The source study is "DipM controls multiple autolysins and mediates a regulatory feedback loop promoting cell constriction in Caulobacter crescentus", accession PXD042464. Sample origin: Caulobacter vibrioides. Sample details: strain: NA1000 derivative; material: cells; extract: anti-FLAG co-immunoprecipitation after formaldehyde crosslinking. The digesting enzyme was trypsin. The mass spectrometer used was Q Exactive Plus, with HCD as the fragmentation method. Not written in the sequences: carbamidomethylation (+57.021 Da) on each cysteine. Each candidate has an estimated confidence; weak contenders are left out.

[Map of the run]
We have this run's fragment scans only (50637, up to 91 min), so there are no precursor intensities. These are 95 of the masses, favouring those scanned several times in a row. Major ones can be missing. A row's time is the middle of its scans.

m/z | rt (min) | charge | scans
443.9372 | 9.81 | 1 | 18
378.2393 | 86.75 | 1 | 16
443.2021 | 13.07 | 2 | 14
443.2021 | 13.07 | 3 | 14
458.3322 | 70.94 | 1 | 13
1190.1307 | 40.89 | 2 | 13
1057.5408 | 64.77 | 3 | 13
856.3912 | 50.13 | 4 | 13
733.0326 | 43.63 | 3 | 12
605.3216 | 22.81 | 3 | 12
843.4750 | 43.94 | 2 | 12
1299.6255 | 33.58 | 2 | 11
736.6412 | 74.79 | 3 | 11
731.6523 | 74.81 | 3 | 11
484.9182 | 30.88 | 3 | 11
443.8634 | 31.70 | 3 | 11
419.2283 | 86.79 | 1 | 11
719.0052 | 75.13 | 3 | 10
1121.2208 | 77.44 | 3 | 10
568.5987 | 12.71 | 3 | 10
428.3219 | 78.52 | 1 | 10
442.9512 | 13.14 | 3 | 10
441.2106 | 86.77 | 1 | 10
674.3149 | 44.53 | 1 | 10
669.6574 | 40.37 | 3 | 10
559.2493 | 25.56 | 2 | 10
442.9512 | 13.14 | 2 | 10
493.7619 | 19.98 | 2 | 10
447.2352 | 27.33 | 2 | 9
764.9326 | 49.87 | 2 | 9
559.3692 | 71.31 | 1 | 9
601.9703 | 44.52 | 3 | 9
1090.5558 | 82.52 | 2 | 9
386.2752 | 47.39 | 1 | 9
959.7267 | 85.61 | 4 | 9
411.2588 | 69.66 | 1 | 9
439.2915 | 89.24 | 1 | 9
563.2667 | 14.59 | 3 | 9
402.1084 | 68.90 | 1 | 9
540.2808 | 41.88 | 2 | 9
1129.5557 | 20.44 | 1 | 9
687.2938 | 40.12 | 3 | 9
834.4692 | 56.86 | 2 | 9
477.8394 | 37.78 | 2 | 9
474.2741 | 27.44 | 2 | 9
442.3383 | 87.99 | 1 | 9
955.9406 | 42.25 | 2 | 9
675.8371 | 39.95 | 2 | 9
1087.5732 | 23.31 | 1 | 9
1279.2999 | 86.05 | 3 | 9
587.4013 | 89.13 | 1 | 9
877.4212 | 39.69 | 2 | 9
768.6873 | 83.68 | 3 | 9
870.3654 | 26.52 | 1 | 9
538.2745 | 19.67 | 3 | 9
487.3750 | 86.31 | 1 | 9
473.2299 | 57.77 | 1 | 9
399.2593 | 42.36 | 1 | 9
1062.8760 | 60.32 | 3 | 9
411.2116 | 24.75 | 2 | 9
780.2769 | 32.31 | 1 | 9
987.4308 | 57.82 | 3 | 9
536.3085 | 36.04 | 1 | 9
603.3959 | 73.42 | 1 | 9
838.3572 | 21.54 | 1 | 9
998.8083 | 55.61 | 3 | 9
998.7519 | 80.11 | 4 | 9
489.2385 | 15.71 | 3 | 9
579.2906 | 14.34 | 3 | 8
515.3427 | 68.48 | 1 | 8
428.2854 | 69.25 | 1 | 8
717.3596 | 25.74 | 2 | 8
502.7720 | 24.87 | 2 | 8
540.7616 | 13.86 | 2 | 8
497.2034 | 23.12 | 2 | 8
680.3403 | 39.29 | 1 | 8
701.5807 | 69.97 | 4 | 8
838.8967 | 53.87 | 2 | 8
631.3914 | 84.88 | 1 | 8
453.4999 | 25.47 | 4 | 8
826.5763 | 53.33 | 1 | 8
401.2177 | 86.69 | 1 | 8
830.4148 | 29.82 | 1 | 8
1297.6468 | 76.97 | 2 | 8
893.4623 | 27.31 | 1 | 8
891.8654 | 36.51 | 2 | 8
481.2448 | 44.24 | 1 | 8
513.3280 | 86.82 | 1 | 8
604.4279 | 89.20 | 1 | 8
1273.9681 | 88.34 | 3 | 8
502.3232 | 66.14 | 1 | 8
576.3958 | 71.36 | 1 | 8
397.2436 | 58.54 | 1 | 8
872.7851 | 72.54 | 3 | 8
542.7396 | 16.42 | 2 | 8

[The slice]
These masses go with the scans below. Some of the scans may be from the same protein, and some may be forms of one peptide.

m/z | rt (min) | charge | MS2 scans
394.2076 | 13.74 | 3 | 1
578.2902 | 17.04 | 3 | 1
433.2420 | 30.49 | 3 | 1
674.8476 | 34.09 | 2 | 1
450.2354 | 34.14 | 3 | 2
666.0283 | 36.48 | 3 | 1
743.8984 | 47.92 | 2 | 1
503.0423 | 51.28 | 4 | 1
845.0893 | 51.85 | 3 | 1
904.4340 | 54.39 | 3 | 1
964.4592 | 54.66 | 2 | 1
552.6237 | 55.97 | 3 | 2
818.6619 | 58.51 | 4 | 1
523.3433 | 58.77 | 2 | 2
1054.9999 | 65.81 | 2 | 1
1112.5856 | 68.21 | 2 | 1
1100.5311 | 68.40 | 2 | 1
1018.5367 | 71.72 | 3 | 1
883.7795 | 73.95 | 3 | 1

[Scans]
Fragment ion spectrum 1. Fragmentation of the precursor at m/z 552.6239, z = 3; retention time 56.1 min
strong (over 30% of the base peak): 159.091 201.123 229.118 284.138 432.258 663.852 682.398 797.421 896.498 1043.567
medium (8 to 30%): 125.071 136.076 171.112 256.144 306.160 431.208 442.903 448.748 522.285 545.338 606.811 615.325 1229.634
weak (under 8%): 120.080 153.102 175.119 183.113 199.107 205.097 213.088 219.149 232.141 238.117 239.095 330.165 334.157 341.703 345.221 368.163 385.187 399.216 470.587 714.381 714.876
Best candidate: VETPWFVDHLSLGR
P(correct): 99%
Matched peaks:
201.123  a2+
229.118  b2+
284.138  internal-PW
1043.567  y9+
682.398  y6+
432.258  y4+
797.421  y7+
159.091  imm. W
896.498  y8+
663.852  y11++
545.338  y5+
256.144  internal-PW-CO
615.325  y10++
1229.634  y10+
522.285  y9++
431.208  internal-PWF
442.903  y11+++
171.112  internal-LG
606.811  y10-NH3++
306.160  internal-WF-CO
448.748  y8++
120.080  imm. F
330.165  b3+
385.187  internal-TPW
175.119  y1+
232.141  y2+
341.703  y6++
334.157  internal-WF
399.216  y7++
199.107  internal-TP
345.221  y3+
714.381  y12++

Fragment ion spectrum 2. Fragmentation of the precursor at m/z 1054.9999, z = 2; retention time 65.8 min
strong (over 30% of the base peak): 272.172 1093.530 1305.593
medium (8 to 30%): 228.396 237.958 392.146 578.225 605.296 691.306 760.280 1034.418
Best candidate: DFEWLLPDPAPQSEPDPR
P(correct): 90%
Matched peaks:
272.172  y2+
1305.593  y12+
1093.530  y10+
578.225  b4+
392.146  b3+
691.306  b5+

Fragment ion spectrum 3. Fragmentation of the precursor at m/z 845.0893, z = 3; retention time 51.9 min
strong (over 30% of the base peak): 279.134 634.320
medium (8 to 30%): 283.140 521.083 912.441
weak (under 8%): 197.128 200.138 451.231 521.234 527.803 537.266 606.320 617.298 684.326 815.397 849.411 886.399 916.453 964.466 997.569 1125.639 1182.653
Best candidate: AASELETTTPVAPAPGQPPPDNLPY
P(correct): 60%
Matched peaks:
279.134  y2+
634.320  internal-PPPDNL
912.441  y8+
283.140  internal-PGQ
521.234  internal-PPPDN
451.231  internal-PAPGQ
886.399  b9-H2O+
537.266  internal-PPDNL
197.128  internal-PV
684.326  b7-H2O+
815.397  y7+

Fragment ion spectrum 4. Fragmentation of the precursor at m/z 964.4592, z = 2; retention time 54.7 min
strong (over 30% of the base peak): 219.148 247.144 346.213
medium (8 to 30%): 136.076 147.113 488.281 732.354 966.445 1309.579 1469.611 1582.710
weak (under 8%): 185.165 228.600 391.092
Best candidate: FVVLCDDLSFEDGAAAAK
P(correct): 90%
Matched peaks:
247.144  b2+
346.213  b3+
219.148  a2+
966.445  y10+
1582.710  y15+
1469.611  y14+
1309.579  y13+
488.281  y6+
732.354  y8+
147.113  y1+
391.092  internal-CDD

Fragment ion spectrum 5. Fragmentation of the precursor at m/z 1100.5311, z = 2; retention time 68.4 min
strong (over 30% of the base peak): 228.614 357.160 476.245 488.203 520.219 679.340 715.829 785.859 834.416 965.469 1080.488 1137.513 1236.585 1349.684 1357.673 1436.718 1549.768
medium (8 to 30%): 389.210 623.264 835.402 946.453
Best candidate: MPMQYLSLVGDMGSTLSGGQK
P(correct): 98%
Matched peaks:
1236.585  y13+
1137.513  y12+
357.160  internal-PMQ
1436.718  y15+
965.469  y10+
476.245  y5+
488.203  b4+
1349.684  y14+
1549.768  y16+
1080.488  y11+
834.416  y9+
520.219  internal-PMQY
946.453  b8-H2O+
389.210  y4+

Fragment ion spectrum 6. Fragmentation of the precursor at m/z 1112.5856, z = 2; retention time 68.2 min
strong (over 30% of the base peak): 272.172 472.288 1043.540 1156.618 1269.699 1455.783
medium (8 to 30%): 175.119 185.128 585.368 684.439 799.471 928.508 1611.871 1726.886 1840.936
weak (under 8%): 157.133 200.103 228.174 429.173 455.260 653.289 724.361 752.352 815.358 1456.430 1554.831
Best candidate: LAAQNDGVWLIDEDVLPTVR
P(correct): 99%
Matched peaks:
1455.783  y12+
472.288  y4+
1043.540  y9+
1269.699  y11+
1156.618  y10+
1611.871  y14+
1840.936  y16+
928.508  y8+
175.119  y1+
585.368  y5+
684.439  y6+
185.128  b2+
1726.886  y15+
799.471  y7+
653.289  b7-NH3+
200.103  internal-AQ
1554.831  y13+
752.352  b8-NH3+
455.260  y4-NH3+
429.173  internal-AQND
157.133  a2+

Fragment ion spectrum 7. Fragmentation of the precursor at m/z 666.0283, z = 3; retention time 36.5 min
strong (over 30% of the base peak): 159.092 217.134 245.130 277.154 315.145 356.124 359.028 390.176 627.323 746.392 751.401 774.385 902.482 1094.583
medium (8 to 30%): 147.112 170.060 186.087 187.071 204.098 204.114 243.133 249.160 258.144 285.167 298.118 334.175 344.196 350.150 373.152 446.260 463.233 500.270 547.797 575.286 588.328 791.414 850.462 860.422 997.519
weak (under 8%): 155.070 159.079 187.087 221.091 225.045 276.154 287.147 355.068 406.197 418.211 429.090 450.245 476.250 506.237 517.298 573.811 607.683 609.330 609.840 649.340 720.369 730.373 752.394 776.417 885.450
Best candidate: RQPGSTFKPFVYAAAVEK
P(correct): 99%
Matched peaks:
774.385  b7+
902.482  b8+
746.392  a7+
1094.583  y10+
751.401  y7+
627.323  b6+
850.462  y8+
344.196  internal-PFV
547.797  y10++
334.175  internal-VYA
285.167  b2+
500.270  b9++
258.144  y2-H2O+
588.328  y6+
147.112  y1+
997.519  y9+
446.260  y4+
276.154  y2+
885.450  b8-NH3+
517.298  y5+
573.811  b10++

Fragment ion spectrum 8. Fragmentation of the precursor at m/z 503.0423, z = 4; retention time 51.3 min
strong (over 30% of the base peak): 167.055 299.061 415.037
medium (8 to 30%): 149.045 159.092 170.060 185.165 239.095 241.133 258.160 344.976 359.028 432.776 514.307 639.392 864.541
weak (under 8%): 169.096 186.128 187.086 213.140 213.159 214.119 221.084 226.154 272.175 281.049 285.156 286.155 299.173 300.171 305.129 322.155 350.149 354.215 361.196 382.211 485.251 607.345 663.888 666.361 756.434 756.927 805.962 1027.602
Best candidate: WVIVNALWYPKPRPAAK
P(correct): 99%
Matched peaks:
159.092  imm. W
864.541  y8+
639.392  y6+
258.160  a2+
432.776  y8++
514.307  y9++
286.155  b2+
1027.602  y9+
607.345  y10++
285.156  internal-VNA
299.173  internal-NAL
756.434  y13++
666.361  b6-NH3+
805.962  y14++
663.888  y11++
485.251  internal-NALW

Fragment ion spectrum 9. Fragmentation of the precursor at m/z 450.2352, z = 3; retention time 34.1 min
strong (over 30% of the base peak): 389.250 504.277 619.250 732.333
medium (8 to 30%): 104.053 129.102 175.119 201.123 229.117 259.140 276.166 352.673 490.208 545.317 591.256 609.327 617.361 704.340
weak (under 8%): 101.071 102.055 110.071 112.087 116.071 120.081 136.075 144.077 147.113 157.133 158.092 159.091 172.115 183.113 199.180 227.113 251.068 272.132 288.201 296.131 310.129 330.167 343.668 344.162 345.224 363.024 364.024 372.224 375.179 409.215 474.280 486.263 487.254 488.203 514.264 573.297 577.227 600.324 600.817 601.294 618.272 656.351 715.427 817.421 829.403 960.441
Best candidate: MSRDELIDLTR
P(correct): 99%
Matched peaks:
504.277  y4+
619.250  b5+
732.333  b6+
389.250  y3+
617.361  y5+
175.119  y1+
104.053  imm. M
609.327  y10++
276.166  y2+
591.256  a5+
704.340  a6+
201.123  internal-ID-CO
259.140  y2-NH3+
229.117  internal-ID
490.208  b4+
158.092  y1-NH3+
102.055  imm. E
310.129  b5++
112.087  imm. R-NH3
960.441  b8+
486.263  y4-H2O+
330.167  internal-DLT
375.179  b3+
372.224  y3-NH3+
487.254  y4-NH3+
600.817  y10-NH3++
514.264  internal-RDEL

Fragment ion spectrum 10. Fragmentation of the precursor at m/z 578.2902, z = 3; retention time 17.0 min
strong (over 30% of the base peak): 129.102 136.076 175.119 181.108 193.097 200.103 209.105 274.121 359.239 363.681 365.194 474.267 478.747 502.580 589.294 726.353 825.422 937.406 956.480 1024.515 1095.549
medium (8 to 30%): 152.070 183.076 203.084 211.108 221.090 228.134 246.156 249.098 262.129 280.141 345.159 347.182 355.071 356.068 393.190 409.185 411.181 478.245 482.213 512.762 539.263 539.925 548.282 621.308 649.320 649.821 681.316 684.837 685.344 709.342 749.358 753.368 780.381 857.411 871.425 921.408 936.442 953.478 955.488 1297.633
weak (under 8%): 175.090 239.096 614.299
Best candidate: VQHAAMAAQVHDDIAR
P(correct): 99%
Matched peaks:
726.353  y6+
363.681  y6++
209.105  internal-HA
589.294  y5+
175.119  y1+
502.580  y14+++
825.422  y7+
359.239  y3+
365.194  b3+
474.267  y4+
274.121  internal-AAM
1024.515  y9+
200.103  internal-AQ
1095.549  y10+
181.108  internal-HA-CO
685.344  y13++ M+1
780.381  b8+
211.108  b2-NH3+
548.282  y10++
753.368  y14++
512.762  y9++
228.134  b2+
684.837  y13++
649.821  y12++ M+1
1297.633  y12+
280.141  internal-HAA
649.320  y12++
953.478  y8+
411.181  internal-HAAM
345.159  internal-AAMA
709.342  b7+
347.182  b3-H2O+
203.084  internal-AM
246.156  y2+
175.090  internal-AM-CO

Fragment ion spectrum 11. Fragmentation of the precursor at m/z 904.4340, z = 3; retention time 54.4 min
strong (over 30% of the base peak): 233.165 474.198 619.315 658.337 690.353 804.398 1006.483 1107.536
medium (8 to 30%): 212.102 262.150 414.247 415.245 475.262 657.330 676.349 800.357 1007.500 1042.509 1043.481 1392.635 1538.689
Best candidate: FLPGGFDPASALETNSTTTNAGSGGVSR
P(correct): 90%
Matched peaks:
619.315  b6+
474.198  internal-PGGFD
233.165  a2+
804.398  y9+
690.353  y8+
1006.483  y11+
1107.536  y12+
1042.509  b11-H2O+
1392.635  y15-NH3+
262.150  y2+
475.262  y5+
1538.689  y16+
212.102  internal-PGG

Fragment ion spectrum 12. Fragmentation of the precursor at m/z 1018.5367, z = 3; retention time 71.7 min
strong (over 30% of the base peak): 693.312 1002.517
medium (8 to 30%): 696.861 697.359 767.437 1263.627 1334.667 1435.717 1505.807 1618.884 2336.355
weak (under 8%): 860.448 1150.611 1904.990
Best candidate: EVLRPTAPQVDDALLTANFPLVPFCNR
P(correct): 90%
Matched peaks:
693.312  y5+
1002.517  y8+
1263.627  y10+
1505.807  b14+
696.861  b13++
1435.717  y12+
1618.884  b15+
767.437  b7+
1334.667  y11+
1904.990  b18+

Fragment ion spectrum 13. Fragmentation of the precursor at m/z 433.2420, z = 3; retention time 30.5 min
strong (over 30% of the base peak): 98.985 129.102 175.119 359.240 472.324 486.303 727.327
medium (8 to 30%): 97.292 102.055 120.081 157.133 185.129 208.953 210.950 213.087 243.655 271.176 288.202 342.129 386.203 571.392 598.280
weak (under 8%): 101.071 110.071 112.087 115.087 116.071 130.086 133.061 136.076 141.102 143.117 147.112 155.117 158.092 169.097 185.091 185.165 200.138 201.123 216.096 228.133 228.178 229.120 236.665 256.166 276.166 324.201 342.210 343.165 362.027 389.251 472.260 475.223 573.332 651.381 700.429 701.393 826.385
Best candidate: AKADPDEVLALR
P(correct): 99%
Matched peaks:
472.324  y4+
359.240  y3+
175.119  y1+
727.327  b7+
386.203  b4+
102.055  imm. E
571.392  y5+
157.133  internal-LA-CO
288.202  y2+
342.129  internal-PDE
271.176  b3+
598.280  b6+
185.129  internal-LA
213.087  internal-DP
158.092  y1-NH3+
342.210  y3-NH3+
826.385  b8+
700.429  y6+
201.123  internal-EV-CO
185.091  b4-NH3++
200.138  b2+
236.665  y4++
229.120  internal-EV
112.087  imm. R-NH3

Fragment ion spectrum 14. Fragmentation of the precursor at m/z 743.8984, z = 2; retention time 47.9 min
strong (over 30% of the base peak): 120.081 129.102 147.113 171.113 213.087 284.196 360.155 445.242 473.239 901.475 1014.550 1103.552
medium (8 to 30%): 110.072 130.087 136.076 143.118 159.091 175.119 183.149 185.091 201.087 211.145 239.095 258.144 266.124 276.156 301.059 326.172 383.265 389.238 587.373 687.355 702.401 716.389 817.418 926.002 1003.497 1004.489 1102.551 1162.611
Best candidate: IPDFIGQANAAIEK
P(correct): 99%
Matched peaks:
901.475  y9+
360.155  internal-PDF
129.102  y1-H2O+
473.239  b4+
445.242  a4+
120.081  imm. F
1014.550  y10+
147.113  y1+
211.145  b2+
258.144  y2-H2O+
687.355  y13++
276.156  y2+
183.149  a2+
716.389  y7+
389.238  y3+
130.087  y1-NH3+
326.172  b3+

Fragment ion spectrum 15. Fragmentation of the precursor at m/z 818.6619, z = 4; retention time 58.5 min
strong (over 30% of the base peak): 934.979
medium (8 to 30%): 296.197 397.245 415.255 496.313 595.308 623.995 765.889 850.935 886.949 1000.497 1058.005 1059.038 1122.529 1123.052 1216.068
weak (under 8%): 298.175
Best candidate: VTLTVINTGEEDMPAGLGFHPYFPARPGER
P(correct): 90%
Matched peaks:
934.979  y17++
397.245  b4-H2O+
595.308  y10++
765.889  y13++
296.197  b3-H2O+
496.313  b5-H2O+
1058.005  y19++
850.935  y15++
415.255  b4+
1000.497  y18++
1122.529  y20++

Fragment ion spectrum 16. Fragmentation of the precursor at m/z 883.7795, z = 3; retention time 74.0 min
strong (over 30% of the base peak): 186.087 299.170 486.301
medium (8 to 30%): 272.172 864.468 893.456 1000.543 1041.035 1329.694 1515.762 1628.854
Best candidate: NALSNAMYGVLADSLEAAEKDPTIR
P(correct): 90%
Matched peaks:
486.301  y4+
299.170  b3+
186.087  b2+
1329.694  y12+
1515.762  y14+
1000.543  y9+
1628.854  y15+
864.468  y16++

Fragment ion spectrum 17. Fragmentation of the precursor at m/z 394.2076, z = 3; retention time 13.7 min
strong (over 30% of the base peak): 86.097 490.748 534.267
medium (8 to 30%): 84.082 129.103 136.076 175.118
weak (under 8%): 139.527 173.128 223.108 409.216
Best candidate: ISYGGRGDISR
P(correct): 90%
Matched peaks:
86.097  imm. L/I
534.267  y10++
490.748  y9++
175.118  y1+
136.076  imm. Y
409.216  y8++
173.128  a2+

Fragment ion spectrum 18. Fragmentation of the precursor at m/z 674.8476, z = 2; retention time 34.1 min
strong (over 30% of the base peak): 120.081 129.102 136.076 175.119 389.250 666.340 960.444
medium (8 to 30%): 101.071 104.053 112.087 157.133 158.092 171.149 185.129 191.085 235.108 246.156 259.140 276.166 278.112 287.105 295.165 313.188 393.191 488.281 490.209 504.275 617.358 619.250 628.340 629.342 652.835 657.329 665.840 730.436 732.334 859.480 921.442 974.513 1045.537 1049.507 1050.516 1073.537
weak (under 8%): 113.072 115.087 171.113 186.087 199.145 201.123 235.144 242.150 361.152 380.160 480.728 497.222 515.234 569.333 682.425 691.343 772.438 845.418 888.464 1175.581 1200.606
Same neutral mass as scan 9, in a different charge state and at about the same time. Shared peaks include scan 9's b5+, b6+, b8+, y1+, y2+, y3+, y4+ and y5+.
Best candidate: MSRDELIDLTR
P(correct): 99%
Matched peaks:
389.250  y3+
960.444  b8+
175.119  y1+
666.340  precursor-NH3++
665.840  precursor-H2O++
104.053  imm. M
259.140  y2-NH3+
1045.537  a9+
158.092  y1-NH3+
974.513  y8+
112.087  imm. R-NH3
859.480  y7+
504.275  y4+
732.334  b6+
617.358  y5+
490.209  b4+
619.250  b5+
191.085  a2+
276.166  y2+
1073.537  b9+
480.728  b8++
845.418  b7+

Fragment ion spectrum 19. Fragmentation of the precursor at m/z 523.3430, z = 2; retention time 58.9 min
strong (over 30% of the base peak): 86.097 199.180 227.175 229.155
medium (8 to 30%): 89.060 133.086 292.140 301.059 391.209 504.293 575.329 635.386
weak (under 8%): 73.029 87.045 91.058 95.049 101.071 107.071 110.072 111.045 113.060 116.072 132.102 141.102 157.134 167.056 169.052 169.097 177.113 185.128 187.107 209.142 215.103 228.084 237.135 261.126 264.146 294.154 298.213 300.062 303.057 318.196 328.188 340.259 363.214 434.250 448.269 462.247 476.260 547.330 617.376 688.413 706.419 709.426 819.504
Best candidate: ILLAYLALR
P(correct): 90%
Matched peaks:
86.097  imm. L/I
199.180  a2+
227.175  b2+
635.386  y5+
706.419  y6+
157.134  internal-LA-CO
340.259  b3+
318.196  y5++
185.128  internal-LA
819.504  y7+
298.213  internal-LLA

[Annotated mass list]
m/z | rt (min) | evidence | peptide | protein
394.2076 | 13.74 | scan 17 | ISYGGRGDISR | flgH
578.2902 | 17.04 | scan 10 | VQHAAMAAQVHDDIAR | cdzA
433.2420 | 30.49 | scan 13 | AKADPDEVLALR | Lumazine-binding domain protein (A0A0H3C5U5)
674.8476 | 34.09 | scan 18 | MSRDELIDLTR | Lumazine-binding domain protein (A0A0H3C5U5)
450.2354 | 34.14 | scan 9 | MSRDELIDLTR | Lumazine-binding domain protein (A0A0H3C5U5)
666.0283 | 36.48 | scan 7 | RQPGSTFKPFVYAAAVEK | pbpC
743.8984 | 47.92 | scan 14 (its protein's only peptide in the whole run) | IPDFIGQANAAIEK | FAD/FMN-containing dehydrogenase (A0A0H3CD86) (rests on one peptide)
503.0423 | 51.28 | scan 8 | WVIVNALWYPKPRPAAK | Lumazine-binding domain protein (A0A0H3C5U5)
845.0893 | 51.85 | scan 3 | AASELETTTPVAPAPGQPPPDNLPY (uncertain) | pbpC, if the peptide is right
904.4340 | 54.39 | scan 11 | FLPGGFDPASALETNSTTTNAGSGGVSR | flgH
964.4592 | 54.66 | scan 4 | FVVLCDDLSFEDGAAAAK | ATP-dependent protease subunit (A0A0H3C846)
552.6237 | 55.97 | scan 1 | VETPWFVDHLSLGR | Lumazine-binding domain protein (A0A0H3C5U5)
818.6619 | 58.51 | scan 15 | VTLTVINTGEEDMPAGLGFHPYFPARPGER | Aldose 1-epimerase (A0A0H3CCA0)
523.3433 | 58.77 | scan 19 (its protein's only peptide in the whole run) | ILLAYLALR | Conserved hypothetical membrane protein (A0A0H3C7P5) (rests on one peptide)
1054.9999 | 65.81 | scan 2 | DFEWLLPDPAPQSEPDPR | pbpC
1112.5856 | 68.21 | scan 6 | LAAQNDGVWLIDEDVLPTVR | Aldose 1-epimerase (A0A0H3CCA0)
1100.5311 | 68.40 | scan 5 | MPMQYLSLVGDMGSTLSGGQK | cdzA
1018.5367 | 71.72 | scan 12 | EVLRPTAPQVDDALLTANFPLVPFCNR | Aldose 1-epimerase (A0A0H3CCA0)
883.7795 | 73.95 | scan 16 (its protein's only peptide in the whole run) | NALSNAMYGVLADSLEAAEKDPTIR | Enoyl-CoA hydratase (A0A0H3C585) (rests on one peptide)

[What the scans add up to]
- Scans 1, 8, 9, 13 and 18: 4 peptides of Lumazine-binding domain protein (CCNA_00889, A0A0H3C5U5). These scans cover residues 61-72, 74-84, 113-126 and 131-147 of its 147 residues.
- Scans 2 and 7: 2 peptides of Multimodular transpeptidase-transglycosylase PbpC (pbpC, A0A0H3CES2). These scans cover residues 435-452 and 678-695 of its 733 residues. Scan 3 may belong here too.
- Scans 5 and 10: 2 peptides of Type I secretion protein CdzA, transmembrane ATPase/peptidase (cdzA, A0A0H3C646). These scans cover residues 605-641 of its 726 residues.
- Scans 6, 12 and 15: 3 peptides of Aldose 1-epimerase (CCNA_03432, A0A0H3CCA0). These scans cover residues 30-56 and 131-180 of its 281 residues.
- Scans 11 and 17: 2 peptides of Flagellar L-ring protein (flgH, P22606). These scans cover residues 125-152 and 217-227 of its 244 residues.